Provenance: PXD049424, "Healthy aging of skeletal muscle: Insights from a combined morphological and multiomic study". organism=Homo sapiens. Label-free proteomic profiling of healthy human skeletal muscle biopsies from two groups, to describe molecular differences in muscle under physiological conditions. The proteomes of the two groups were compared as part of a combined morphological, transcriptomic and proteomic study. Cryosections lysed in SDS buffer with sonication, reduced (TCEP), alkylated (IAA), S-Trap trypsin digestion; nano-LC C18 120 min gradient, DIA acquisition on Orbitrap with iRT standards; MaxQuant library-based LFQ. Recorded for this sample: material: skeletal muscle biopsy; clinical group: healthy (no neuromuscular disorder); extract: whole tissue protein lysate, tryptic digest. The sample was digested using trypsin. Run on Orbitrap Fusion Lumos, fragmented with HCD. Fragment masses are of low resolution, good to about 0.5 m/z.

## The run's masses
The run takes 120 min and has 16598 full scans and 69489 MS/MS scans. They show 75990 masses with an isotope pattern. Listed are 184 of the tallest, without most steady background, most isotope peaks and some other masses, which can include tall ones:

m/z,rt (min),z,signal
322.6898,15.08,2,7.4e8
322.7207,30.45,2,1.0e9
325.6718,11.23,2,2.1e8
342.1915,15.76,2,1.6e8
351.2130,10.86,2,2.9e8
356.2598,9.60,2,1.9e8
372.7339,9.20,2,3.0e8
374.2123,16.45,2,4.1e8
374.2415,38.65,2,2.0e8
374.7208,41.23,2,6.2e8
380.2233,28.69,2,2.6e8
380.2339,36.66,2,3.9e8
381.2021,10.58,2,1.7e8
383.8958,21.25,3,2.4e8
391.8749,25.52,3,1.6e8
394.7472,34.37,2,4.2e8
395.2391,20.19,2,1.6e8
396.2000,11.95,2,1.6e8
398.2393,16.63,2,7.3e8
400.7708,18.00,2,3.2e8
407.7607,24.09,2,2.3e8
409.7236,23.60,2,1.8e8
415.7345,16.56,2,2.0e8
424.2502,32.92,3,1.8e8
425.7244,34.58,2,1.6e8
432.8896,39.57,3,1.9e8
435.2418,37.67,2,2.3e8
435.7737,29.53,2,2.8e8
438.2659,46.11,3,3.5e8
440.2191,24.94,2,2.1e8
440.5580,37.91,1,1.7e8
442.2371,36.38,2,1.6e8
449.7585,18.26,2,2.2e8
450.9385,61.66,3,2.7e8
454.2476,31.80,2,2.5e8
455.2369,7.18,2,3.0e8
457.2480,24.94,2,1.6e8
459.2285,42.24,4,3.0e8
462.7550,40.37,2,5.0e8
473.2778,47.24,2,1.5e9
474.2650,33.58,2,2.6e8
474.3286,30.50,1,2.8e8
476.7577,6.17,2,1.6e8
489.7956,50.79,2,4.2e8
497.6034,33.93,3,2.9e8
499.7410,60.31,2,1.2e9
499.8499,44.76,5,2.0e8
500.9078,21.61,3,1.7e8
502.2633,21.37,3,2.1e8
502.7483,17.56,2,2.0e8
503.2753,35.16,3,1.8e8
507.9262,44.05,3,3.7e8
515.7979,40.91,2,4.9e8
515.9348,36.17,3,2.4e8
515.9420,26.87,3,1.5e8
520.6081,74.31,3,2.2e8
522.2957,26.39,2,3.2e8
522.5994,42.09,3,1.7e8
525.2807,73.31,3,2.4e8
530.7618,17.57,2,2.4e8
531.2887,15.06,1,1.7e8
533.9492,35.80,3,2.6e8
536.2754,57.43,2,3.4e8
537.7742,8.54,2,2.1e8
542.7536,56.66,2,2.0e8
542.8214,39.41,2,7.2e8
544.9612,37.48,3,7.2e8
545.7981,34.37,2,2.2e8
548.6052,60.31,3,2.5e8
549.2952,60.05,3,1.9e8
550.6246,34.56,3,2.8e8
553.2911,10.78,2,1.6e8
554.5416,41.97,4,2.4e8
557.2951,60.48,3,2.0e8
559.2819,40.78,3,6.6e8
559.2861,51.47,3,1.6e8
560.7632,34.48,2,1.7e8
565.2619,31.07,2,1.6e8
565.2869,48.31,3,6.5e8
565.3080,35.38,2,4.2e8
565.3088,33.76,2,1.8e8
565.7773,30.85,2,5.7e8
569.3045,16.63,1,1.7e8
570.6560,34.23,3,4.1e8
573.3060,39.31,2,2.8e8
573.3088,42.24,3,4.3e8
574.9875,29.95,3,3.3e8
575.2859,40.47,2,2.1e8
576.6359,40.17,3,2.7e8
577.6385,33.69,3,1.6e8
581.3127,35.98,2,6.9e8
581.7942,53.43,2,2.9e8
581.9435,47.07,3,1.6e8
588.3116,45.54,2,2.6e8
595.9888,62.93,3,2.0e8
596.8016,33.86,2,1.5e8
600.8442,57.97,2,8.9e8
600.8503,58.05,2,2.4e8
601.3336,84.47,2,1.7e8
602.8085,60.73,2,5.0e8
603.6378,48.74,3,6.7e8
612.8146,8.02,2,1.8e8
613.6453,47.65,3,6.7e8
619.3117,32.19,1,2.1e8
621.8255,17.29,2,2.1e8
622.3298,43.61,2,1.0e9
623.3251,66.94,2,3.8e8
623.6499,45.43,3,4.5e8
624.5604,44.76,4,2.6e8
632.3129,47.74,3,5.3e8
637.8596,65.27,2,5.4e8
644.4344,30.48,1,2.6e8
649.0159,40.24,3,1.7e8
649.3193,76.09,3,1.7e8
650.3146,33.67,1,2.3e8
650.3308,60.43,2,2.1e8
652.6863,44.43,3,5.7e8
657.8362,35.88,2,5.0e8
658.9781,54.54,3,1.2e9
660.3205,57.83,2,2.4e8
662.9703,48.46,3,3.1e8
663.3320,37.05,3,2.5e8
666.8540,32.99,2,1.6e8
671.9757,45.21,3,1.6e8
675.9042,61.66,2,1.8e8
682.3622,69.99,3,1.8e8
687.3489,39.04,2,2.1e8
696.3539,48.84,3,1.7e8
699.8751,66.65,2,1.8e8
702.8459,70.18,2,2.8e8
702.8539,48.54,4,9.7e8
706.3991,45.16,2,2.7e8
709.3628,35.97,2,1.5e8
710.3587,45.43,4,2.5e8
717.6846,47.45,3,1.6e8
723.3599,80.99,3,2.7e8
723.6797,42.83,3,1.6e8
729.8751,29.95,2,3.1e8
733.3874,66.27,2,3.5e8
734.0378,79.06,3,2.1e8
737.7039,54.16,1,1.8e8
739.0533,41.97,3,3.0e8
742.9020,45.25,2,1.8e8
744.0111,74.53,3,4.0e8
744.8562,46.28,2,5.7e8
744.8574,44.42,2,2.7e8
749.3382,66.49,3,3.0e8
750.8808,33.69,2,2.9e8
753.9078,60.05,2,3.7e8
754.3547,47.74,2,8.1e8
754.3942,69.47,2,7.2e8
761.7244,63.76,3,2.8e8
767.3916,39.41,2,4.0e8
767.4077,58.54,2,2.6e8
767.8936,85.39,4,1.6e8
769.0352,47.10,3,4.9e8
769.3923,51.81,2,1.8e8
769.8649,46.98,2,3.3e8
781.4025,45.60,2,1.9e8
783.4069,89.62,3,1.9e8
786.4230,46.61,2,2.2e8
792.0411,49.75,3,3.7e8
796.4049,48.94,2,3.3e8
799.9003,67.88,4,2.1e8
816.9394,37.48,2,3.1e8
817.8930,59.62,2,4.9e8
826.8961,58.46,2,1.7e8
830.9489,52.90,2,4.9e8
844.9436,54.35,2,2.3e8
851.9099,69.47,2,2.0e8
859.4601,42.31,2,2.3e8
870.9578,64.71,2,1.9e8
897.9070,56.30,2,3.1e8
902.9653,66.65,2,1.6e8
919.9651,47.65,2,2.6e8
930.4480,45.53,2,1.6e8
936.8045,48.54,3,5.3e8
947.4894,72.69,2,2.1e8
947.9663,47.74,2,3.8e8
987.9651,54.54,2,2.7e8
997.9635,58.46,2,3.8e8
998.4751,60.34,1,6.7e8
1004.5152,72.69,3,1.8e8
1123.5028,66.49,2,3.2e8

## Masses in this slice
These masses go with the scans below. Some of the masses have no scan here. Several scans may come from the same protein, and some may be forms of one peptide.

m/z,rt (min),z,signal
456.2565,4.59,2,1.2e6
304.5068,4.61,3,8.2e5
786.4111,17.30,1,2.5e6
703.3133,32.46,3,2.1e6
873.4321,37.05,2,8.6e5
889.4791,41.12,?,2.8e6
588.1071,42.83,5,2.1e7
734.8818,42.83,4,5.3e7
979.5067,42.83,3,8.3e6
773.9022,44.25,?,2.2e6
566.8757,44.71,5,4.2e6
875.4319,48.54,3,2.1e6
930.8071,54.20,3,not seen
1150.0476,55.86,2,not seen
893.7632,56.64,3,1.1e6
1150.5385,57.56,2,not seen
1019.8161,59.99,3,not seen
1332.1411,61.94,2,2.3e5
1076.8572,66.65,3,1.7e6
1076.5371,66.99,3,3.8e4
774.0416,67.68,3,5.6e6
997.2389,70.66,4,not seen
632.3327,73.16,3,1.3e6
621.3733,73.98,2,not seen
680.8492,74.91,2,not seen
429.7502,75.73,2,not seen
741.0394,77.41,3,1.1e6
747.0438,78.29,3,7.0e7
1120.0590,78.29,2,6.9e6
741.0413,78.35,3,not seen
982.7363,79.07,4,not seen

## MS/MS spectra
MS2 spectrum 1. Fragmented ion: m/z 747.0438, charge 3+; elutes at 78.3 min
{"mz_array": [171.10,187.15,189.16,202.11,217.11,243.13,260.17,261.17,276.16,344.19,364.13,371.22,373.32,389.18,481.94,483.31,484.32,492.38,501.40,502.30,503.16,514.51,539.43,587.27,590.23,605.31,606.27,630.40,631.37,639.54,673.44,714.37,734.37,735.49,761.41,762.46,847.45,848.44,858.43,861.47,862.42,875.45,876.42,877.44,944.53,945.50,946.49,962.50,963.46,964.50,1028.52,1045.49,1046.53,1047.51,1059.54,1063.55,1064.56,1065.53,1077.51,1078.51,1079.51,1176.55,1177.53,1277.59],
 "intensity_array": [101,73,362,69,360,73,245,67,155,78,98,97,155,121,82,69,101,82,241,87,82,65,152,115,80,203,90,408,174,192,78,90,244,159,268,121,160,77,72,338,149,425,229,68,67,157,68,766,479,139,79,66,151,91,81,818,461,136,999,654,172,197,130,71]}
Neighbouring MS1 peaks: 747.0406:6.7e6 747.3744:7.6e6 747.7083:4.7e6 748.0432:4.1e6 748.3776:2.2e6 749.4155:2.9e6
Assigned peaks: y2 = 260.17; y3 = 373.32; y3++ = 187.15; y4 = 501.40; y5 = 630.40; y6 = 761.41; y7 = 875.45; y9 = 1063.55; b2 = 217.11; b3 = 364.13; b4 = 492.38; b5 = 605.31; b6 = 734.37; b7 = 847.45; b9 = 1077.51; b9++ = 539.43; b10 = 1176.55; y2-NH3 = 243.13; y4-H2O = 483.31; y4-NH3 = 484.32; y7-NH3 = 858.43; y9-H2O = 1045.49; y9-NH3 = 1046.53; b5-H2O = 587.27; b9-H2O = 1059.54; a2 = 189.16; b8++ or y8++ = 481.94; y11++ or b11++ = 639.54; b8-NH3 or y8-NH3 = 945.50; y8 or b8 = 962.50; y4 isotope = 502.30; b5 isotope = 606.27; y5 isotope = 631.37; y6 isotope = 762.46; b7 isotope = 848.44; y7 isotope = 876.42; y9-NH3 isotope = 1047.51; y9 isotope = 1064.56; b9 isotope = 1078.51; b10 isotope = 1177.53
Proposed peptides: {"SEFKLELDDVTSNMEQIIK": "near certain, 99%"}
Source protein: Myosin-7 (MYH7, P12883) (or a close relative)

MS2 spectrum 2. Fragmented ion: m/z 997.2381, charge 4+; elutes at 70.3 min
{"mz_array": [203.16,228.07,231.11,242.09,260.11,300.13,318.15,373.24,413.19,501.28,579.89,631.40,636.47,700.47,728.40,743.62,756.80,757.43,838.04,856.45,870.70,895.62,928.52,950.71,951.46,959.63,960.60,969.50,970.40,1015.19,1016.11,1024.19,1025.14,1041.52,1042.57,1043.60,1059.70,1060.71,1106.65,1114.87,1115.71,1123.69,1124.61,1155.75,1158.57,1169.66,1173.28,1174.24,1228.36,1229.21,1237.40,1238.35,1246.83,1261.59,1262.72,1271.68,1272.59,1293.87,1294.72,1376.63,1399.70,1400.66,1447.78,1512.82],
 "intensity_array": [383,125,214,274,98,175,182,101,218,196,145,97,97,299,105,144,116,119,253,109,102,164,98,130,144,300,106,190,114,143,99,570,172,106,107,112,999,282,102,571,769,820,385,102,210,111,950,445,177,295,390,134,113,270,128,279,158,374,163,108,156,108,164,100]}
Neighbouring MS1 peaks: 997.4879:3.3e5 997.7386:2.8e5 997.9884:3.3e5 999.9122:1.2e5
Assigned peaks: y2 = 260.11; y3 = 373.24; y4 = 501.28; y10 = 1261.59; y10++ = 631.40; y11 = 1376.63; y12 = 1447.78; y14++ = 838.04; y15++ = 895.62; y16++ = 959.63; y17++ = 1024.19; y18++ = 1059.70; y19++ = 1123.69; y20++ = 1173.28; y21++ = 1237.40; y22++ = 1293.87; b2 = 231.11; b3 = 318.15; b9 = 1043.60; b10 = 1158.57; b10++ = 579.89; b11 = 1271.68; b11++ = 636.47; b12 = 1399.70; b12++ = 700.47; b13 = 1512.82; b3-H2O = 300.13; b4-H2O = 413.19; a2 = 203.16; y10 isotope = 1262.72; b11 isotope = 1272.59; b12 isotope = 1400.66
Proposed peptides: {"MVSLLQEKNDLQLQ[+0.9840]VQAEQDNLADAEERC[+57.0215]DQLIK": "long shot, 35%", "MVSLLQEKNDLQLQVQAEQDNLADAEERC[+57.0215]DQLIK picked at isotope +1": "long shot, 25%", "MVSLLQEKNDLQLQVQ[+0.9840]AEQDNLADAEERC[+57.0215]DQLIK": "long shot, 20%", "MVSLLQEKNDLQLQVQAEQ[+0.9840]DNLADAEERC[+57.0215]DQLIK": "long shot, 10%"}
Source protein: Myosin-7 (MYH7, P12883)

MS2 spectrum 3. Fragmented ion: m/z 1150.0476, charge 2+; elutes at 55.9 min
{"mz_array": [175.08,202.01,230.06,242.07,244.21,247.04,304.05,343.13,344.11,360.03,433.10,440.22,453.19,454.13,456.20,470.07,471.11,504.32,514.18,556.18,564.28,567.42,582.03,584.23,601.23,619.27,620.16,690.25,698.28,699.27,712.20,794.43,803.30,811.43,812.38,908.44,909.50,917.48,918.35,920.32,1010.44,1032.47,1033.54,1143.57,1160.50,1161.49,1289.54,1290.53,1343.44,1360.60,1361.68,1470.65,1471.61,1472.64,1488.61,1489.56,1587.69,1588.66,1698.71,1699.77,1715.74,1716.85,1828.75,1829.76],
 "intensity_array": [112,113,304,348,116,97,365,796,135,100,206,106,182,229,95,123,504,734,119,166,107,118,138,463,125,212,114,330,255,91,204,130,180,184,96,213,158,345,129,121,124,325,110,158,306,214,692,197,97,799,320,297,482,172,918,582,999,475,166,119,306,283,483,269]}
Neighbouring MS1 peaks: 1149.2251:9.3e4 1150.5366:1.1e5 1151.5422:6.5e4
Assigned peaks: y1 = 175.08; y2 = 304.05; y3 = 433.10; y4 = 504.32; y5 = 619.27; y6 = 690.25; y7 = 803.30; y8 = 917.48; y9 = 1032.47; y10 = 1160.50; y11 = 1289.54; y12 = 1360.60; y13 = 1488.61; y14 = 1587.69; y15 = 1715.74; y16 = 1828.75; b2 = 230.06; b3 = 343.13; b4 = 471.11; b5 = 584.23; b6 = 712.20; b7 = 811.43; b9 = 1010.44; y5-H2O = 601.23; y13-H2O = 1470.65; y13-NH3 = 1471.61; y15-NH3 = 1698.71; b4-H2O = 453.19; b4-NH3 = 454.13; a2 = 202.01; a5 = 556.18; b7-NH3 or y14++ = 794.43; y5 isotope = 620.16; b7 isotope = 812.38; y8 isotope = 918.35; y9 isotope = 1033.54; y10 isotope = 1161.49; y11 isotope = 1290.53; y12 isotope = 1361.68; y13-NH3 isotope = 1472.64; y13 isotope = 1489.56; y14 isotope = 1588.66; y15-NH3 isotope = 1699.77; y15 isotope = 1716.85; y16 isotope = 1829.76
Proposed peptides: {"NDLQLQVQAEQDNLADAEER": "near certain, 99%"}
Source protein: Myosin-7 (MYH7, P12883)

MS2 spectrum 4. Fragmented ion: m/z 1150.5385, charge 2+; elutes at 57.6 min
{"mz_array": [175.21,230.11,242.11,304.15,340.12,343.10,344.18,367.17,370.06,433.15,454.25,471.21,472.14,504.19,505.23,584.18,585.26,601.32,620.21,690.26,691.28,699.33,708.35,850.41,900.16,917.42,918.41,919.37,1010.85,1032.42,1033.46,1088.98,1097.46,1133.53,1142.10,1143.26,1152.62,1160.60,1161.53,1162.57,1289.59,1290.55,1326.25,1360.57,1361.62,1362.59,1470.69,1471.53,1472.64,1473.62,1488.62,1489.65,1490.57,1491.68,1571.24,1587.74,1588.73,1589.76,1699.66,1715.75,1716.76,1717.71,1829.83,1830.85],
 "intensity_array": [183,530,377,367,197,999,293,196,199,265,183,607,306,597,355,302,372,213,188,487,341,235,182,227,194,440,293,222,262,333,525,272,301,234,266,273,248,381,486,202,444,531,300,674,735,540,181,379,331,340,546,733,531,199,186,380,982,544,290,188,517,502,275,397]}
Assigned peaks: y1 = 175.21; y2 = 304.15; y3 = 433.15; y4 = 504.19; y6 = 690.26; y8 = 917.42; y9 = 1032.42; y10 = 1161.53; y11 = 1290.55; y12 = 1361.62; y13 = 1489.65; y14 = 1588.73; y15 = 1716.76; y16 = 1829.83; b2 = 230.11; b3 = 343.10; b4 = 471.21; b5 = 584.18; y5-H2O = 601.32; y15-NH3 = 1699.66; b4-NH3 = 454.25; y8 isotope = 918.41; y10 isotope = 1162.57; y12 isotope = 1362.59; y13 isotope = 1490.57; y14 isotope = 1589.76; y15 isotope = 1717.71
Proposed peptides: {"NDLQLQVQAEQ[+0.9840]DNLADAEER": "long shot, 35%", "NDLQLQVQ[+0.9840]AEQDNLADAEER": "long shot, 20%", "NDLQLQ[+0.9840]VQAEQDNLADAEER": "long shot, 15%", "NDLQLQVQAEQDN[+0.9840]LADAEER": "long shot, 15%"}
Source protein: Myosin-7 (MYH7, P12883)

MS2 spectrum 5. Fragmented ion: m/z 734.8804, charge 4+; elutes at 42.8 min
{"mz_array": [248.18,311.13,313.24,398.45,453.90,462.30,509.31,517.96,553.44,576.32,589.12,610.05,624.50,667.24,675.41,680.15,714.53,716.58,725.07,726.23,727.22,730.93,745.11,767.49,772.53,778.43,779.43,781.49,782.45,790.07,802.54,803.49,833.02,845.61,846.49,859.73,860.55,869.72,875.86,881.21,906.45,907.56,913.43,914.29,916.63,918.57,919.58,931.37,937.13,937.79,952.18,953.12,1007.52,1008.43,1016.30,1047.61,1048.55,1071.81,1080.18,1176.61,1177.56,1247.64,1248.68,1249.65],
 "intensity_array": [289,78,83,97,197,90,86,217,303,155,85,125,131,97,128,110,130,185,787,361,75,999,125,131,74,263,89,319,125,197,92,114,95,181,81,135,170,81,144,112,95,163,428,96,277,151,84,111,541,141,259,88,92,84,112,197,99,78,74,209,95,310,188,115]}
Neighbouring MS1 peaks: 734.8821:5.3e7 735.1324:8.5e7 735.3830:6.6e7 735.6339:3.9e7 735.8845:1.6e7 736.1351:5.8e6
Assigned peaks: y2 = 248.18; y4 = 462.30; y5 = 576.32; y6 = 675.41; y7 = 803.49; y8 = 918.57; y9 = 1047.61; y10 = 1176.61; y11 = 1247.64; y13++ = 745.11; y14++ = 802.54; y16++ = 916.63; y17++ = 952.18; y18++ = 1016.30; y19++ = 1080.18; y21+++ = 790.07; y22+++ = 833.02; y24+++ = 913.43; b3 = 313.24; b7 = 778.43; b8 = 906.45; b8++ = 453.90; b9++ = 517.96; b10++ = 553.44; b11++ = 610.05; b13++ = 725.07; b14++ = 781.49; b15++ = 845.61; b16++ = 881.21; y19-NH3++ = 1071.81; b14-H2O++ = 772.53; b23+++ or y15++ = 859.73; b7 isotope = 779.43; y8 isotope = 919.58; y9 isotope = 1048.55; y10 isotope = 1177.56
Proposed peptides: {"KALQEAHQQALDDLQAEEDKVNTLTK": "near certain, 99%"}
Source protein: Myosin-7 (MYH7, P12883)

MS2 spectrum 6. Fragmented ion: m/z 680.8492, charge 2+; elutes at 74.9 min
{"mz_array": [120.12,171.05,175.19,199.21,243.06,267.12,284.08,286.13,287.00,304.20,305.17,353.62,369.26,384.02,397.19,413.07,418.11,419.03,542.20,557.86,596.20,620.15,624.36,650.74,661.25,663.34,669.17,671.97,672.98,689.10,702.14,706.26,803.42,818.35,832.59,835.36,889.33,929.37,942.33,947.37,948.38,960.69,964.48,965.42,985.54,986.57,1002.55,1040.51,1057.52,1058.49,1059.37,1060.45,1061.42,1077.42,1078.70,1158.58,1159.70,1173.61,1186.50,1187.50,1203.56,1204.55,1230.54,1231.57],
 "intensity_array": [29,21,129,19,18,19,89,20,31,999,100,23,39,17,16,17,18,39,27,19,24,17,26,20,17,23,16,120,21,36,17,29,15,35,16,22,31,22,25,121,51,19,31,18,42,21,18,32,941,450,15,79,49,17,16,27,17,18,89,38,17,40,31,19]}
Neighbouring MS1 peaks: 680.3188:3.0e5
Assigned peaks: y1 = 175.19; y2 = 304.20; y3 = 419.03; y5 = 706.26; y5++ = 353.62; y6 = 835.36; y7 = 964.48; y10++ = 624.36; b2 = 171.05; b3 = 284.08; b8 = 942.33; b9 = 1057.52; b10 = 1186.50; y2-H2O = 286.13; y2-NH3 = 287.00; y6-NH3 = 818.35; y7-NH3 = 947.37; y8-NH3 = 1060.45; y10-NH3 = 1230.54; b9-NH3 = 1040.51; a4 = 369.26; a10 = 1158.58; parent-H2O++ = 671.97; y7-NH3 isotope = 948.38; y7 isotope = 965.42; b9 isotope = 1058.49; y8-NH3 isotope = 1061.42; b10 isotope = 1187.50; y10-NH3 isotope = 1231.57
Proposed peptides: {"LGLLEEMRDER": "near certain, 99%"}
Source protein: Myosin-7 (MYH7, P12883) (or a close relative)

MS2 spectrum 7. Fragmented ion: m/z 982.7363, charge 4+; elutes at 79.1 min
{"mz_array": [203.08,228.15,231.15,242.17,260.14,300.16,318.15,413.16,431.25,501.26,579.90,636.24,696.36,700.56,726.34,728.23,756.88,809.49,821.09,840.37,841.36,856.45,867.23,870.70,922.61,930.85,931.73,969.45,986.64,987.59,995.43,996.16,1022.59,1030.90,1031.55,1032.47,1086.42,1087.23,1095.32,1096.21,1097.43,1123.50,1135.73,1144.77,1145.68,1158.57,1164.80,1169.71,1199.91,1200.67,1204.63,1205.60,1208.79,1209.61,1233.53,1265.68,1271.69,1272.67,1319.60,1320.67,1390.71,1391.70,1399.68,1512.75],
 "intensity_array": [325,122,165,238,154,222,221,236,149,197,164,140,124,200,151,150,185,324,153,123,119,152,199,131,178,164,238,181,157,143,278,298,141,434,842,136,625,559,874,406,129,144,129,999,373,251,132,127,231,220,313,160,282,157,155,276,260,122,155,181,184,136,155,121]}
Assigned peaks: y2 = 260.14; y4 = 501.26; y10 = 1204.63; y11 = 1319.60; y12 = 1390.71; y14++ = 809.49; y17++ = 995.43; y18++ = 1030.90; y19++ = 1095.32; y20++ = 1144.77; y21++ = 1208.79; y28+++ = 1086.42; y32+++ = 1233.53; b2 = 231.15; b3 = 318.15; b4 = 431.25; b10 = 1158.57; b10++ = 579.90; b11 = 1271.69; b12 = 1399.68; b12++ = 700.56; b13 = 1512.75; b13++ = 756.88; b14++ = 821.09; b15++ = 870.70; y2-H2O = 242.17; y20-H2O++ = 1135.73; b3-H2O = 300.16; b4-H2O = 413.16; a2 = 203.08; y17-H2O++ or y8-H2O = 986.64; y10 isotope = 1205.60; b11 isotope = 1272.67; y12 isotope = 1391.70
Proposed peptides: {"MVSLLQEKNDLQLQVQAEQDNLADAEERCDQLIK": "near certain, 99%"}
Source protein: Myosin-7 (MYH7, P12883)

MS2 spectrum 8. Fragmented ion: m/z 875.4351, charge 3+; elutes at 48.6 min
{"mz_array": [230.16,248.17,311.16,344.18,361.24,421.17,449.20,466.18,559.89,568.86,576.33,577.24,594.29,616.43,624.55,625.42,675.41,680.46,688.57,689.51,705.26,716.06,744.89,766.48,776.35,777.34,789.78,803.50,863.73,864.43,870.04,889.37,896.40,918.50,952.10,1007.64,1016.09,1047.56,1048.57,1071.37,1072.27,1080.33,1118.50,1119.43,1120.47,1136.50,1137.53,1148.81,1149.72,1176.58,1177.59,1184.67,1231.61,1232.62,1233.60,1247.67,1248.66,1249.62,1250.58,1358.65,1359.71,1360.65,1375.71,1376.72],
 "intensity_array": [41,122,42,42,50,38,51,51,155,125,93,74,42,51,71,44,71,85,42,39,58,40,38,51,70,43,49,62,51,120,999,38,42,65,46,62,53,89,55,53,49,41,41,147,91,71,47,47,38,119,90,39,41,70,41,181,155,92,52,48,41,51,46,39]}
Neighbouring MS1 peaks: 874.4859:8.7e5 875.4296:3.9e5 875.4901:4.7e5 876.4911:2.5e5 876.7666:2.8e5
Relative to scan 5, this peptide measures about 312.21 Da lighter. The peaks in common include scan 5's y6, y7, y8, y9, y10, y11, y13++ and y17++. Shifted by that mass, divided by the ion's charge: scan 5's b7 to 466.18 (b4 here), b8 to 594.29 (b5 here), b13++ to 568.86 (b10++ here).
Assigned peaks: y2 = 248.17; y3 = 361.24; y5 = 576.33; y6 = 675.41; y7 = 803.50; y8 = 918.50; y9 = 1047.56; y10 = 1176.58; y11 = 1247.67; y11++ = 624.55; y12 = 1375.71; y12++ = 688.57; y13++ = 744.89; y17++ = 952.10; y20++ = 1148.81; b4 = 466.18; b5 = 594.29; b10 = 1136.50; b10++ = 568.86; y3-NH3 = 344.18; y12-NH3 = 1358.65; b3-H2O = 311.16; b4-NH3 = 449.20; b6-NH3 = 705.26; b7-NH3 = 776.35; b10-H2O = 1118.50; b10-NH3 = 1119.43; b10-H2O++ = 559.89; b11-H2O = 1231.61; b12-NH3 = 1360.65; b12-H2O++ = 680.46; b7-NH3 isotope = 777.34; y9 isotope = 1048.57; b10-NH3 isotope = 1120.47; b10 isotope = 1137.53; y10 isotope = 1177.59; y12 isotope = 1376.72
Proposed peptides: {"QEAHQQALDDLQAEEDKVNTLTK": "near certain, 99%"}
Source protein: Myosin-7 (MYH7, P12883)

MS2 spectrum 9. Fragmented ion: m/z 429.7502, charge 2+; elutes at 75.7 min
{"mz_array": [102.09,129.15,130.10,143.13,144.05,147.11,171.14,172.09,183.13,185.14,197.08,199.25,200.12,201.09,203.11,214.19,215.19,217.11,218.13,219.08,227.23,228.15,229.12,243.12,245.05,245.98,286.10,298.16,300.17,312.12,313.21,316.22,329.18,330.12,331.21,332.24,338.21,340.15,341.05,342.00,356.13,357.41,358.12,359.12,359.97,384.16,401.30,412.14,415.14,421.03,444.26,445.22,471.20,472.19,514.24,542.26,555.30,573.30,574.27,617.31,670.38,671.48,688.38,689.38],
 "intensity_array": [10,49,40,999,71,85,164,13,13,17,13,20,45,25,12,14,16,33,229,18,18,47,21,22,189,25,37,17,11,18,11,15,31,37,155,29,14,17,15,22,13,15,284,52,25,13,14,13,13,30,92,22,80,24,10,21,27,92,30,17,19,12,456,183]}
Assigned peaks: y1 = 147.11; y2 = 218.13; y3 = 331.21; y4 = 444.26; y5 = 573.30; y6 = 688.38; b2 = 171.14; b3 = 286.10; y1-H2O = 129.15; y2-H2O = 200.12; y5-H2O = 555.30; a2 = 143.13; y4 isotope = 445.22; y5 isotope = 574.27; y6 isotope = 689.38
Proposed peptides: {"GLDEIIAK": "near certain, 99%"}
Source protein: Myosin-7 (MYH7, P12883) (or a close relative)

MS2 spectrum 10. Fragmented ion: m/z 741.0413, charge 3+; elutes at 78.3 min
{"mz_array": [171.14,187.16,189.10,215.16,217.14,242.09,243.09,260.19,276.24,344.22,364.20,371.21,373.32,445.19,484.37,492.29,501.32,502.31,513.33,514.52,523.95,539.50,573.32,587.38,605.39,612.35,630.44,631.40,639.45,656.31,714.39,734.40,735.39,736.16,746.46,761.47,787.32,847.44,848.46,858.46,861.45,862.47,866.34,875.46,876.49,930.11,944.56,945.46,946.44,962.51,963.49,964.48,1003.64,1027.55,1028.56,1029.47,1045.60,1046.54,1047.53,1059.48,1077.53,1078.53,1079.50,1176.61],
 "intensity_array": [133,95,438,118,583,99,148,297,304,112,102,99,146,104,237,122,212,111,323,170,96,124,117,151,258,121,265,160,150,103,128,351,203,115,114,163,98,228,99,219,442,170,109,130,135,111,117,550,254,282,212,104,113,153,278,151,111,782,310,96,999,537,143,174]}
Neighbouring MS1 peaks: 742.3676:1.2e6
Assigned peaks: y2 = 260.19; y3 = 373.32; y3++ = 187.16; y4 = 501.32; y6 = 761.47; y7 = 875.46; y9 = 1045.60; b2 = 217.14; b3 = 364.20; b4 = 492.29; b5 = 605.39; b6 = 734.40; b7 = 847.44; b9 = 1077.53; b9++ = 539.50; b10 = 1176.61; y4-NH3 = 484.37; y5-H2O = 612.35; y7-NH3 = 858.46; y9-H2O = 1027.55; y9-NH3 = 1028.56; b5-H2O = 587.38; b9-H2O = 1059.48; a2 = 189.10; b8-H2O or y8-H2O = 944.56; b8-NH3 or y8-NH3 = 945.46; y8 or b8 = 962.51; b6 isotope = 735.39; b7 isotope = 848.46; y9-NH3 isotope = 1029.47; b9 isotope = 1078.53
Proposed peptides: {"SEFKLELDDVT[-18.0106]SNMEQIIK": "toss-up, 45%", "SEFKLELDDVTS[-18.0106]NMEQIIK": "toss-up, 45%"}
Source protein: Myosin-7 (MYH7, P12883) (or a close relative)

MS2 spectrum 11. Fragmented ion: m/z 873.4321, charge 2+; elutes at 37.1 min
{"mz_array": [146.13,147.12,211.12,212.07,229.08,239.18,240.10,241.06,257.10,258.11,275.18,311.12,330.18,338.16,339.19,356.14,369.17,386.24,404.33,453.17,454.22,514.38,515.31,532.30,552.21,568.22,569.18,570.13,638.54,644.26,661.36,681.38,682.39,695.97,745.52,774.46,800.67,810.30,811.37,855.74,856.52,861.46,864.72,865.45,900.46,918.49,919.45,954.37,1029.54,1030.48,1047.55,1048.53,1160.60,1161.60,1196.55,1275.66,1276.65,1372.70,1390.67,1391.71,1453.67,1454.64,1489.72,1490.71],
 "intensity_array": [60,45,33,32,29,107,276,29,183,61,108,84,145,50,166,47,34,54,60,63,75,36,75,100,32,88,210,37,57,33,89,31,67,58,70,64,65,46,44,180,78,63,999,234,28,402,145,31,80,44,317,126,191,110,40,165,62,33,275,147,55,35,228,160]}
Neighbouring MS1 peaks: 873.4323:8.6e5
Assigned peaks: y1 = 147.12; y2 = 275.18; y3 = 404.33; y4 = 532.30; y5 = 661.36; y6 = 774.46; y7 = 861.46; y8 = 918.49; y9 = 1047.55; y10 = 1160.60; y11 = 1275.66; y11++ = 638.54; y12 = 1390.67; y12++ = 695.97; y13 = 1489.72; y13++ = 745.52; b2 = 257.10; b3 = 356.14; y3-H2O = 386.24; y4-H2O = 514.38; y5-NH3 = 644.26; y8-H2O = 900.46; y9-H2O = 1029.54; y12-H2O = 1372.70; b2-H2O = 239.18; b2-NH3 = 240.10; b3-H2O = 338.16; b3-NH3 = 339.19; b4-H2O = 453.17; b4-NH3 = 454.22; b5-H2O = 568.22; b5-NH3 = 569.18; b6-H2O = 681.38; b6-NH3 = 682.39; b7-H2O = 810.30; b9-H2O = 954.37; b11-H2O = 1196.55; b13-H2O = 1453.67; a2 = 229.08; parent-H2O++ = 864.72; b5-NH3 isotope = 570.13; y8 isotope = 919.45; y9 isotope = 1048.53; y10 isotope = 1161.60; y11 isotope = 1276.65; y12 isotope = 1391.71; y13 isotope = 1490.71
Proposed peptides: {"QQVDDLEGSLEQEKK": "near certain, 99%"}
Source protein: Myosin-7 (MYH7, P12883) (or a close relative)

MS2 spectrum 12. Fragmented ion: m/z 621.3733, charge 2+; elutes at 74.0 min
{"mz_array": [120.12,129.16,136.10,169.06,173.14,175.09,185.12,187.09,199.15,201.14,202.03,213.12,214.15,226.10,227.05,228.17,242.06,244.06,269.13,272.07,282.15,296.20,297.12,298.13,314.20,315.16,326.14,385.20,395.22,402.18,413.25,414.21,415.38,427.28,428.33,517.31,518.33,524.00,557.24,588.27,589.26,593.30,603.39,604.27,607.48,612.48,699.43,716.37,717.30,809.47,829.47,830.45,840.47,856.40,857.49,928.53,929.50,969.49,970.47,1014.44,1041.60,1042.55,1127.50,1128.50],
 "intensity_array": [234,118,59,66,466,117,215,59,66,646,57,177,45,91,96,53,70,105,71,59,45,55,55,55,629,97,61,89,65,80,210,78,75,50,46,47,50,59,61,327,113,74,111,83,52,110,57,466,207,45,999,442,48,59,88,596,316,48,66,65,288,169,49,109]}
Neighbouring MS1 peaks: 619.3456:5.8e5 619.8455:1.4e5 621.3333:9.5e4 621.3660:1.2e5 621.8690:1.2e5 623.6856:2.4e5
Assigned peaks: y1 = 175.09; y3 = 402.18; y4 = 588.27; y5 = 716.37; y6 = 829.47; y7 = 928.53; y8 = 1041.60; b2 = 201.14; b3 = 314.20; b4 = 413.25; b7 = 840.47; y5-NH3 = 699.43; b3-H2O = 296.20; b4-H2O = 395.22; a2 = 173.14; y3-NH3 or a4 = 385.20; parent-H2O++ = 612.48; b4 isotope = 414.21; y4 isotope = 589.26; y5 isotope = 717.30; y6 isotope = 830.45; y7 isotope = 929.50; y8 isotope = 1042.55
Proposed peptides: {"SLLVIQWNIR": "near certain, 99%"}
Source protein: Myosin-7 (MYH7, P12883)

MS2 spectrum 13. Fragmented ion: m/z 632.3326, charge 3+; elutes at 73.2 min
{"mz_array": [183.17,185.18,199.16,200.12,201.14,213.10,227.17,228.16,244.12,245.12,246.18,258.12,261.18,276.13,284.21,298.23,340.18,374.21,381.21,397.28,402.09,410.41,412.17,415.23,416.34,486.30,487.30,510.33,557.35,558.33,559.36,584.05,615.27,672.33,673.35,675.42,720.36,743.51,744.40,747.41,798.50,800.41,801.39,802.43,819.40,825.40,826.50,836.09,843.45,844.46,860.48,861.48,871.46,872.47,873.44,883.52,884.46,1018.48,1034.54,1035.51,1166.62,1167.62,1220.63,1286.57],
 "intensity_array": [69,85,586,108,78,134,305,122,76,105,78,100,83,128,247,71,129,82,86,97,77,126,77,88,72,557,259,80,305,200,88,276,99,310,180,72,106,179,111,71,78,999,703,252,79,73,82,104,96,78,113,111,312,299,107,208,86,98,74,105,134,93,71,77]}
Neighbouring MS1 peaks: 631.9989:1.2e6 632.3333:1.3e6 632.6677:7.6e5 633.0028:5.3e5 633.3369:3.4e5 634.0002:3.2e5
Assigned peaks: y2 = 276.13; y4 = 486.30; y4++ = 244.12; y5 = 557.35; y6 = 672.33; y7 = 743.51; y8 = 800.41; y9 = 871.46; y10 = 1034.54; y12 = 1220.63; b2 = 227.17; b4 = 415.23; b6 = 675.42; y2-H2O = 258.12; b4-H2O = 397.28; b5-H2O = 510.33; b8-H2O = 843.45; a2 = 199.16; y6 isotope = 673.35; y7 isotope = 744.40
Proposed peptides: {"LLSTLFAN[+0.9840]YAGADAPIEK": "likely, 65%"}
Source protein: Myosin-7 (MYH7, P12883), if the peptide is right

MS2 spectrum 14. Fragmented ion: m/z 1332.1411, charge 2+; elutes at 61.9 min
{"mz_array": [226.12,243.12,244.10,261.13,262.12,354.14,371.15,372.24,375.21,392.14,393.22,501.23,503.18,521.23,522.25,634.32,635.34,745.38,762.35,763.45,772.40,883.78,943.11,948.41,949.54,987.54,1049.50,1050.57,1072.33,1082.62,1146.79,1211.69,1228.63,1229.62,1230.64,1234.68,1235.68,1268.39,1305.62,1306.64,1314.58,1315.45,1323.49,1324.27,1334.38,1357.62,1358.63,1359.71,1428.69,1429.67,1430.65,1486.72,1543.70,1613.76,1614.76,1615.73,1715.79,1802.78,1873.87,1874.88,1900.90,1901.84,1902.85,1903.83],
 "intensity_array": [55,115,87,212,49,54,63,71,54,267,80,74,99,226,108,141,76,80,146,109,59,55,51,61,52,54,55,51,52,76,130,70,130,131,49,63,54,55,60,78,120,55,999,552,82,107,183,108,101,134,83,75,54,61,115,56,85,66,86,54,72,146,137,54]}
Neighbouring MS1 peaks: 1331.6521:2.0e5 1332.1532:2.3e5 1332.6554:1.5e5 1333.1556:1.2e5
Assigned peaks: nothing assigned
Proposed peptides: no peptide assigned

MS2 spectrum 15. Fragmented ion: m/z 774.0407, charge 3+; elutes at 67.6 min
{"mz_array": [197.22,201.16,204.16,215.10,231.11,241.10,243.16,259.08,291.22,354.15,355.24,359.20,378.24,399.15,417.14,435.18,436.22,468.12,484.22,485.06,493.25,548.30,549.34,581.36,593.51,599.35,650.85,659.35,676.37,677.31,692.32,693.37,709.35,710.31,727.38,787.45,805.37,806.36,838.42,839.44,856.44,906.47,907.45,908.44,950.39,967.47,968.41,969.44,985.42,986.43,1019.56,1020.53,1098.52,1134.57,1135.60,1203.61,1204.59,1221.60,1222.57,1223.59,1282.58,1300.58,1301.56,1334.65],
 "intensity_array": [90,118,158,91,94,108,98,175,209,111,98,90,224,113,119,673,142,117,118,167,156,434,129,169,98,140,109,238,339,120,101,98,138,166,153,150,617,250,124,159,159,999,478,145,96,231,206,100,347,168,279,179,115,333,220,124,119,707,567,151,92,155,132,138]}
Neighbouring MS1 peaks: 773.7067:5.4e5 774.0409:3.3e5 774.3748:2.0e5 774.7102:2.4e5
Assigned peaks: y2 = 204.16; y3 = 291.22; y4 = 378.24; y5 = 435.18; y6 = 548.30; y7 = 676.37; y8 = 805.37; y9 = 906.47; y10 = 1019.56; y11 = 1134.57; y12 = 1221.60; y13 = 1334.65; b5 = 599.35; b6 = 727.38; b7 = 856.44; b8 = 985.42; b8++ = 493.25; b9 = 1098.52; b10++ = 593.51; b11 = 1300.58; b11++ = 650.85; y12-H2O = 1203.61; b3-H2O = 354.15; b5-H2O = 581.36; b6-H2O = 709.35; b6-NH3 = 710.31; b7-H2O = 838.42; b7-NH3 = 839.44; b8-H2O = 967.47; b11-H2O = 1282.58; y5 isotope = 436.22; y6 isotope = 549.34; y7 isotope = 677.31; y8 isotope = 806.36; y9 isotope = 907.45; b8 isotope = 986.43; y10 isotope = 1020.53; y11 isotope = 1135.60; y12 isotope = 1222.57; b11 isotope = 1301.56
Proposed peptides: {"ENKNLQEEISDLTEQLGSSGK picked at isotope +1": "likely, 70%", "ENKNLQEEISDLTEQ[+0.9840]LGSSGK": "long shot, 15%"}
Source protein: Myosin-7 (MYH7, P12883)

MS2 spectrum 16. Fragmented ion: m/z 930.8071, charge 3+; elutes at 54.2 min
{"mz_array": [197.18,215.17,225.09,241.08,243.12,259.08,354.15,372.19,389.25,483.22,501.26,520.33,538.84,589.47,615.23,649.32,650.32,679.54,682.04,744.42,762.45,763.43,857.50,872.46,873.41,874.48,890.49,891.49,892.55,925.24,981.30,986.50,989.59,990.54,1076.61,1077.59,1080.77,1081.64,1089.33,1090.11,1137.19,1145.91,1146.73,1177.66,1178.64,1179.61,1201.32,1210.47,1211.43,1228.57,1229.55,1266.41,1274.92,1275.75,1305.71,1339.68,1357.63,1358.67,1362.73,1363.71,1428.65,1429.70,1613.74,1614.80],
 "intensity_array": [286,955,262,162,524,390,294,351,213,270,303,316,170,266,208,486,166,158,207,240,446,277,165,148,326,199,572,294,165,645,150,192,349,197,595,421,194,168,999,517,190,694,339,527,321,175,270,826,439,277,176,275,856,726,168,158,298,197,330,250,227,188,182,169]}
Assigned peaks: y3 = 389.25; y4 = 520.33; y5 = 649.32; y6 = 762.45; y7 = 890.49; y8 = 989.59; y9 = 1076.61; y9++ = 538.84; y10 = 1177.66; y10++ = 589.47; y12 = 1305.71; y13 = 1362.73; y13++ = 682.04; y18++ = 981.30; y20++ = 1089.33; y21++ = 1145.91; y22++ = 1210.47; y23++ = 1274.92; b2 = 243.12; b3 = 372.19; b4 = 501.26; b8 = 986.50; b10 = 1228.57; b11 = 1357.63; b11++ = 679.54; b12 = 1428.65; b15 = 1613.74; y6-H2O = 744.42; y7-H2O = 872.46; b2-H2O = 225.09; b3-H2O = 354.15; b4-H2O = 483.22; b11-H2O = 1339.68; a2 = 215.17; y22-H2O++ or b22++ = 1201.32; y5 isotope = 650.32; y6 isotope = 763.43; y7 isotope = 891.49; y8 isotope = 990.54; y9 isotope = 1077.59; y10 isotope = 1178.64; b10 isotope = 1229.55; b11 isotope = 1358.67; y13 isotope = 1363.71; b12 isotope = 1429.70; b15 isotope = 1614.80
Proposed peptides: {"ELEEISERLEEAGGATSVQIEMNKK": "very likely, 90%"}
Source protein: Myosin-7 (MYH7, P12883) (or a close relative)

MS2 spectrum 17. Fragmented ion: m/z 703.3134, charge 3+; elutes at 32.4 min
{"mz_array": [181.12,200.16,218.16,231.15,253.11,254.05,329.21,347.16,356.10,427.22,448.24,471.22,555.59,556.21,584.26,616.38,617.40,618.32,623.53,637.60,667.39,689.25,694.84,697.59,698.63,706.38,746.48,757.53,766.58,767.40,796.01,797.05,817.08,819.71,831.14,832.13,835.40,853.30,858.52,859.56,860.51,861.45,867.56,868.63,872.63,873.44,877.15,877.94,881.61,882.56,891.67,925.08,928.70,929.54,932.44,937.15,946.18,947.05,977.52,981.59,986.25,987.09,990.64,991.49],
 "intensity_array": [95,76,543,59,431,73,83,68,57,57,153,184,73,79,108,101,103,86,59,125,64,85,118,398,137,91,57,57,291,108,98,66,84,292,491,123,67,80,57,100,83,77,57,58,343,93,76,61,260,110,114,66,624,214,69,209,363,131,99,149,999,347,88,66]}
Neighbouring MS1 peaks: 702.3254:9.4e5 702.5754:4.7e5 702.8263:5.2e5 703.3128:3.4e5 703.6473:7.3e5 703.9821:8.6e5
Assigned peaks: y2 = 218.16; y3 = 347.16; y4 = 448.24; y6 = 706.38; y13++ = 819.71; y14++ = 877.15; y15++ = 928.70; y16++ = 986.25; b2 = 253.11; b3 = 356.10; b4 = 471.22; b5 = 584.26; b7 = 853.30; b7++ = 427.22; b10++ = 637.60; b12++ = 766.58; b13++ = 831.14; b14++ = 881.61; b15++ = 946.18; b16++ = 981.59; y2-H2O = 200.16; y3-H2O = 329.21; b12-H2O++ = 757.53; b14-H2O++ = 872.63; b15-H2O++ = 937.15; parent-H2O+++ = 697.59
Proposed peptides: {"HDCDLLREQYEEETEAK": "near certain, 99%"}
Source protein: Myosin-7 (MYH7, P12883) (or a close relative)

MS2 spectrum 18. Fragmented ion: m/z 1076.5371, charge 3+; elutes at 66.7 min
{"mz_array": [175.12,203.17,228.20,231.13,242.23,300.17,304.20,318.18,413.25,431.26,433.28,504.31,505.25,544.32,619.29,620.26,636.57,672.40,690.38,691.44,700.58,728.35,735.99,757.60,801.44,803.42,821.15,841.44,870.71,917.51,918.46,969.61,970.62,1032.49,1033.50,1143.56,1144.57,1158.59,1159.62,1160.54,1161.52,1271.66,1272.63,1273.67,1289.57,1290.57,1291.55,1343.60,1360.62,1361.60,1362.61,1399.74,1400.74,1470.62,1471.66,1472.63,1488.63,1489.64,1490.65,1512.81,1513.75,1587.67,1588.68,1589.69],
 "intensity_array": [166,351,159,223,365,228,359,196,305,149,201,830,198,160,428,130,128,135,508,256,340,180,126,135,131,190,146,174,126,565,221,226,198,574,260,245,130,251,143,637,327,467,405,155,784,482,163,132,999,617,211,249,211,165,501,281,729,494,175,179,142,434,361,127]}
Against scan 7, the neutral mass is about 700.33 Da lighter. Shared peaks include scan 7's b4, b10, b11, b12, b12++, b13, b14++ and b15++. Moved by the same mass: that scan's y10 to 504.31 (y4 here), y11 to 619.29 (y5 here), y12 to 690.38 (y6 here).
Assigned peaks: y1 = 175.12; y2 = 304.20; y3 = 433.28; y4 = 504.31; y5 = 619.29; y6 = 690.38; y7 = 803.42; y8 = 917.51; y9 = 1032.49; y10 = 1160.54; y11 = 1289.57; y12 = 1360.62; y13 = 1488.63; y14 = 1587.67; b2 = 231.13; b3 = 318.18; b4 = 431.26; b5 = 544.32; b6 = 672.40; b7 = 801.44; b10 = 1158.59; b11 = 1271.66; b11++ = 636.57; b12 = 1399.74; b12++ = 700.58; b13 = 1512.81; b14++ = 821.15; b15++ = 870.71; y10-NH3 = 1143.56; y12-NH3 = 1343.60; y13-H2O = 1470.62; y13-NH3 = 1471.66; b3-H2O = 300.17; b4-H2O = 413.25; a2 = 203.17; y4 isotope = 505.25; y5 isotope = 620.26; y6 isotope = 691.44; y8 isotope = 918.46; y9 isotope = 1033.50; y10-NH3 isotope = 1144.57; b10 isotope = 1159.62; y10 isotope = 1161.52; b11 isotope = 1272.63; y11 isotope = 1290.57; y12 isotope = 1361.60; b12 isotope = 1400.74; y13-NH3 isotope = 1472.63; y13 isotope = 1489.64; b13 isotope = 1513.75; y14 isotope = 1588.68
Proposed peptides: {"MVSLLQEKNDLQLQVQAEQDNLADAEER": "near certain, 99%"}
Source protein: Myosin-7 (MYH7, P12883)

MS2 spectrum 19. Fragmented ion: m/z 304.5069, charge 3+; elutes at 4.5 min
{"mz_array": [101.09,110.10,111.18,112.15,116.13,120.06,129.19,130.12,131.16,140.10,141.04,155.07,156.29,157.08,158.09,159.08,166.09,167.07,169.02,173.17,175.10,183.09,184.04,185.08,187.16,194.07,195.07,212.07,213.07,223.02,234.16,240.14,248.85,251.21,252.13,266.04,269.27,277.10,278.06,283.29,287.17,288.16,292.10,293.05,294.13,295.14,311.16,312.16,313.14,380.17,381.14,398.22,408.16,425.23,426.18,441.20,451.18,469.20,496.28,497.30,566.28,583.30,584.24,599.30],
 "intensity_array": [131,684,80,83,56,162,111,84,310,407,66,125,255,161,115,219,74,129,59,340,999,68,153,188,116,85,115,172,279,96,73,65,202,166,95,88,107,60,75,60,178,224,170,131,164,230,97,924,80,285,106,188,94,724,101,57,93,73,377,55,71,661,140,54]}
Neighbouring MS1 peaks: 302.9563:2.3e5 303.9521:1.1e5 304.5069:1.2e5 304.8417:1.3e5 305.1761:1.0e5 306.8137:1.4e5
Assigned peaks: y1 = 175.10; y2 = 312.16; y3 = 425.23; y4 = 496.28; y4++ = 248.85; y5 = 583.30; y2-H2O = 294.13; y2-NH3 = 295.14; y5-NH3 = 566.28; y5-H2O++ = 283.29; b2-H2O = 212.07; b3-H2O = 311.16; b4-H2O = 398.22; b5-H2O = 469.20; a1 = 101.09; b2-NH3 or y3++ = 213.07; immonium H = 110.10; y3 isotope = 426.18; y4 isotope = 497.30; y5 isotope = 584.24
Proposed peptides: {"QTVSALHR": "near certain, 99%"}
Source protein: Myosin-7 (MYH7, P12883) (or a close relative)

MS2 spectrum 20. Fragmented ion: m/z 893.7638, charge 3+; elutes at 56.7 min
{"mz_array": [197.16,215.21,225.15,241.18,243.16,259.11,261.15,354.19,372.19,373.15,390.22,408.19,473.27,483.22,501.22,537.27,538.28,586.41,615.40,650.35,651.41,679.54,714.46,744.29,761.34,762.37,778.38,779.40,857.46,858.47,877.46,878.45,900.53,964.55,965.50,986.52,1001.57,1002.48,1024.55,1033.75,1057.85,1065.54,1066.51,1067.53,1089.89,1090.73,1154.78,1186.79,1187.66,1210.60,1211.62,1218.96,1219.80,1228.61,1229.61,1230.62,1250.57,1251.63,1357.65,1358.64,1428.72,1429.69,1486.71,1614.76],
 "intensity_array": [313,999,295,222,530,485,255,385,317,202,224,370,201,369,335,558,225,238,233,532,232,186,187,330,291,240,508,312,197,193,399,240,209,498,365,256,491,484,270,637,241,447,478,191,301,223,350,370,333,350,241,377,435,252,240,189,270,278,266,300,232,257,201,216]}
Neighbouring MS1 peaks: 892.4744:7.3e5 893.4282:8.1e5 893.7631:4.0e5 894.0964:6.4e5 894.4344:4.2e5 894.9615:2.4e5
Assigned peaks: y2 = 261.15; y3 = 408.19; y4 = 537.27; y5 = 650.35; y6 = 779.40; y7 = 878.45; y8 = 965.50; y9 = 1066.51; y12 = 1251.63; y19++ = 1033.75; y20++ = 1089.89; y21++ = 1154.78; y22++ = 1218.96; b2 = 243.16; b3 = 372.19; b4 = 501.22; b8 = 986.52; b10 = 1228.61; b11 = 1357.65; b11++ = 679.54; b12 = 1428.72; y6-H2O = 761.34; y19-H2O++ = 1024.55; b2-H2O = 225.15; b3-H2O = 354.19; a2 = 215.21; a4 = 473.27; a5 = 586.41; y3-H2O or y6++ = 390.22; b4-H2O or y8++ = 483.22; y4 isotope = 538.28; y5 isotope = 651.41; y9 isotope = 1067.53; b10 isotope = 1229.61; b12 isotope = 1429.69
Proposed peptides: {"ELEEISERLEEAGGATSVQ[+0.9840]IEM[+15.9949]NK": "toss-up, 40%", "ELEEISERLEEAGGATSVQIEM[+15.9949]NK picked at isotope +1": "long shot, 5%"}
Source protein: Myosin-7 (MYH7, P12883) (or a close relative), if the peptide is right

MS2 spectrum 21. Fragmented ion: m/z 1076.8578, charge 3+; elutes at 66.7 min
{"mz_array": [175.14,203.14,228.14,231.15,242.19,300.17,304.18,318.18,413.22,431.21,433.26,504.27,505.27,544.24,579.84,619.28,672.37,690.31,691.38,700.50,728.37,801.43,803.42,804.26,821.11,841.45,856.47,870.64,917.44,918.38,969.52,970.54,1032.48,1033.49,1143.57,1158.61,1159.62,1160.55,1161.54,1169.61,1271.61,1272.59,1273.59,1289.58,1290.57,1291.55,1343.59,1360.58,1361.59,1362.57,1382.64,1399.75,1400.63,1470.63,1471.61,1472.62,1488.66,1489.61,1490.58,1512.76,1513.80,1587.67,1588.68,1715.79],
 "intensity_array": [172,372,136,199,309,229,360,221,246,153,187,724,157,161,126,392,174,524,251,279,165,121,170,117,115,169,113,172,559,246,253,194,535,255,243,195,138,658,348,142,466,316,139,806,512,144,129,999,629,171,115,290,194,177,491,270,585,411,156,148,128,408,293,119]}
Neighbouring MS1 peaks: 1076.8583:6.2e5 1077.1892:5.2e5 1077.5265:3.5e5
Assigned peaks: y1 = 175.14; y2 = 304.18; y3 = 433.26; y4 = 504.27; y5 = 619.28; y6 = 690.31; y7 = 803.42; y8 = 917.44; y9 = 1032.48; y10 = 1160.55; y11 = 1289.58; y12 = 1360.58; y13 = 1488.66; y14 = 1587.67; y15 = 1715.79; y24++ = 1399.75; b2 = 231.15; b3 = 318.18; b4 = 431.21; b5 = 544.24; b6 = 672.37; b7 = 801.43; b10 = 1158.61; b10++ = 579.84; b11 = 1271.61; y10-NH3 = 1143.57; y13-H2O = 1470.63; y13-NH3 = 1471.61; b3-H2O = 300.17; b4-H2O = 413.22; b12-H2O = 1382.64; a2 = 203.14; y12-NH3 or y23++ = 1343.59; y4 isotope = 505.27; y6 isotope = 691.38; y8 isotope = 918.38; y9 isotope = 1033.49; b10 isotope = 1159.62; y10 isotope = 1161.54; b11 isotope = 1272.59; y11 isotope = 1290.57; y12 isotope = 1361.59; y13-NH3 isotope = 1472.62; y13 isotope = 1489.61; y14 isotope = 1588.68
Proposed peptides: {"MVSLLQEKNDLQ[+0.9840]LQVQAEQDNLADAEER": "toss-up, 45%", "MVSLLQEKNDLQLQVQAEQDNLADAEER picked at isotope +1": "long shot, 15%", "MVSLLQEKNDLQLQVQ[+0.9840]AEQDNLADAEER": "long shot, 10%", "MVSLLQEKN[+0.9840]DLQLQVQAEQDNLADAEER": "long shot, 5%"}
Source protein: Myosin-7 (MYH7, P12883), if the peptide is right

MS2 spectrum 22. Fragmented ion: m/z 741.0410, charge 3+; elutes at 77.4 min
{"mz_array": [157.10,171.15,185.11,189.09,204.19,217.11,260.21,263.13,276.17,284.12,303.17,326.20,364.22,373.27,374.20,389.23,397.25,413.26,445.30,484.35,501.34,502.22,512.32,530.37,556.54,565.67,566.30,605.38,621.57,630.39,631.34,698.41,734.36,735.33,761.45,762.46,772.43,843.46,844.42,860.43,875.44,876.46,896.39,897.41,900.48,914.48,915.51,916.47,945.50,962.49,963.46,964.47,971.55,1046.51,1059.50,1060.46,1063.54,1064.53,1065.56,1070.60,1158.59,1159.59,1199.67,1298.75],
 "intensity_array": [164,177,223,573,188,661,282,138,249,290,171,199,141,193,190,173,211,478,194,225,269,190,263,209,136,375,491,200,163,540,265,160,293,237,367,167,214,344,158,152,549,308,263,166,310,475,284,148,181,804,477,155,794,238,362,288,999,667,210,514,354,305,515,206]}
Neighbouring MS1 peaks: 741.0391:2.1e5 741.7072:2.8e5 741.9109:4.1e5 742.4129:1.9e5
Assigned peaks: y2 = 260.21; y3 = 373.27; y4 = 501.34; y6 = 761.45; y7 = 875.44; y9 = 1063.54; b2 = 217.11; b3 = 364.22; b5 = 605.38; b5++ = 303.17; b6 = 734.36; b9 = 1059.50; b9++ = 530.37; b10 = 1158.59; y4-NH3 = 484.35; y9-NH3 = 1046.51; a2 = 189.09; b8-NH3 or y8-NH3 = 945.50; y8 or b8 = 962.49; y6 isotope = 762.46; y7 isotope = 876.46; b9 isotope = 1060.46; y9 isotope = 1064.53; b10 isotope = 1159.59
Proposed peptides: {"SEFKLELDD[-18.0106]VTSNMEQIIK": "toss-up, 45%", "SEFKLELD[-18.0106]DVTSNMEQIIK": "toss-up, 40%"}
Source protein: Myosin-7 (MYH7, P12883) (or a close relative)

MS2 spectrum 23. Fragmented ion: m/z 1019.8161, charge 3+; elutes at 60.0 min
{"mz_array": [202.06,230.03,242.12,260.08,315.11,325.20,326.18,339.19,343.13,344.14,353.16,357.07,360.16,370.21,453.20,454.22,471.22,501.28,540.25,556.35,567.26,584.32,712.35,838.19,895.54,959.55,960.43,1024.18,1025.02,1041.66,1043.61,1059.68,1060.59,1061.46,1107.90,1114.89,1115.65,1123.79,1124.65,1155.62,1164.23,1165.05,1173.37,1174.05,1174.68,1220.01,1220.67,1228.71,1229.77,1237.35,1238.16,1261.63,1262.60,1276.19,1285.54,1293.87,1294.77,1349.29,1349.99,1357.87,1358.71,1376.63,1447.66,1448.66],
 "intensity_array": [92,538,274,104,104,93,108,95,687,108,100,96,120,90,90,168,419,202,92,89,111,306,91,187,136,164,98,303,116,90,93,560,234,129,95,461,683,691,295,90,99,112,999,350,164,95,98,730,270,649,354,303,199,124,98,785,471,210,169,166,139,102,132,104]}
Against scan 3, this peptide measures about 758.35 Da heavier. Recurring here: that scan's b2, b3, b4, b5 and b6.
Assigned peaks: y2 = 260.08; y4 = 501.28; y10 = 1261.63; y11 = 1376.63; y12 = 1447.66; y14++ = 838.19; y15++ = 895.54; y16++ = 959.55; y17++ = 1024.18; y18++ = 1059.68; y19++ = 1123.79; y20++ = 1173.37; y21++ = 1237.35; y22++ = 1293.87; b2 = 230.03; b3 = 343.13; b4 = 471.22; b5 = 584.32; b6 = 712.35; y8-H2O = 1043.61; y21-H2O++ = 1228.71; y23-H2O++ = 1349.29; b3-H2O = 325.20; b3-NH3 = 326.18; b4-H2O = 453.20; b4-NH3 = 454.22; b5-NH3 = 567.26; a2 = 202.06; a3 = 315.11; y10 isotope = 1262.60; y12 isotope = 1448.66
Proposed peptides: {"NDLQLQVQ[+0.9840]AEQDNLADAEERC[+57.0215]DQLIK": "likely, 65%", "NDLQLQVQAEQ[+0.9840]DNLADAEERC[+57.0215]DQLIK": "long shot, 15%", "NDLQLQ[+0.9840]VQAEQDNLADAEERC[+57.0215]DQLIK": "long shot, 5%", "NDLQLQVQAEQDN[+0.9840]LADAEERC[+57.0215]DQLIK": "long shot, 5%"}
Source protein: Myosin-7 (MYH7, P12883)

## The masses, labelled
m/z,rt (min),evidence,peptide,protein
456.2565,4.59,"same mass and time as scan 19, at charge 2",QTVSALHR,MYH7 (or a close relative)
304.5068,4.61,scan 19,QTVSALHR,MYH7 (or a close relative)
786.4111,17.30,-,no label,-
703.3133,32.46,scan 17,HDCDLLREQYEEETEAK,MYH7 (or a close relative)
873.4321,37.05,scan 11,QQVDDLEGSLEQEKK,MYH7 (or a close relative)
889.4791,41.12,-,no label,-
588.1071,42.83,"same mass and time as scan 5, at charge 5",KALQEAHQQALDDLQAEEDKVNTLTK,MYH7
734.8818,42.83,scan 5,KALQEAHQQALDDLQAEEDKVNTLTK,MYH7
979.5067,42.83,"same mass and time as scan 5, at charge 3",KALQEAHQQALDDLQAEEDKVNTLTK,MYH7
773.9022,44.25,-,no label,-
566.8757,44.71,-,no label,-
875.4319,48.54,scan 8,QEAHQQALDDLQAEEDKVNTLTK,MYH7
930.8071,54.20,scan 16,ELEEISERLEEAGGATSVQIEMNKK,MYH7 (or a close relative)
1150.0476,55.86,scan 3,NDLQLQVQAEQDNLADAEER,MYH7
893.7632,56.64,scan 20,ELEEISERLEEAGGATSVQ[+0.9840]IEM[+15.9949]NK (only a guess),"MYH7 (or a close relative), if the peptide is right"
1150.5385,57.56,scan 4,NDLQLQVQAEQ[+0.9840]DNLADAEER (site uncertain),MYH7
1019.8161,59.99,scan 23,NDLQLQVQ[+0.9840]AEQDNLADAEERC[+57.0215]DQLIK (site uncertain),MYH7
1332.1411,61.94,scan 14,no label,-
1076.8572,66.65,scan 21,MVSLLQEKNDLQ[+0.9840]LQVQAEQDNLADAEER (only a guess),"MYH7, if the peptide is right"
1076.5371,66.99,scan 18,MVSLLQEKNDLQLQVQAEQDNLADAEER,MYH7
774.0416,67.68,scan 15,ENKNLQEEISDLTEQLGSSGK picked at isotope +1 (uncertain),MYH7
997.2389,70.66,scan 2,MVSLLQEKNDLQLQ[+0.9840]VQAEQDNLADAEERC[+57.0215]DQLIK (modification uncertain),MYH7
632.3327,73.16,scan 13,LLSTLFAN[+0.9840]YAGADAPIEK (uncertain),"MYH7, if the peptide is right"
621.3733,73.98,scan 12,SLLVIQWNIR,MYH7
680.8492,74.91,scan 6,LGLLEEMRDER,MYH7 (or a close relative)
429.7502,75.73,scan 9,GLDEIIAK,MYH7 (or a close relative)
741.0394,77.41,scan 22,SEFKLELDD[-18.0106]VTSNMEQIIK (site uncertain),MYH7 (or a close relative)
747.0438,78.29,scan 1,SEFKLELDDVTSNMEQIIK,MYH7 (or a close relative)
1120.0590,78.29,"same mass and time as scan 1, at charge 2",SEFKLELDDVTSNMEQIIK,MYH7 (or a close relative)
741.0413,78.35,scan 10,SEFKLELDDVT[-18.0106]SNMEQIIK (site uncertain),MYH7 (or a close relative)
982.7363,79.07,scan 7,MVSLLQEKNDLQLQVQAEQDNLADAEERCDQLIK,MYH7

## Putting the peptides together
- Scans 1, 2, 3, 4, 5, 6, 7, 8, 9, 10, 11, 12, 15, 16, 17, 18, 19, 22 and 23: 15 peptides of Myosin-7 (MYH7, P12883). These scans cover residues 645-652, 770-780, 810-819, 877-910, 984-991, 997-1022, 1029-1043, 1142-1166, 1222-1240, 1338-1354 and 1501-1521 of its 1935 residues. 7 of the peptides could also come from a close relative. Scans 13, 20 and 21 may belong here too.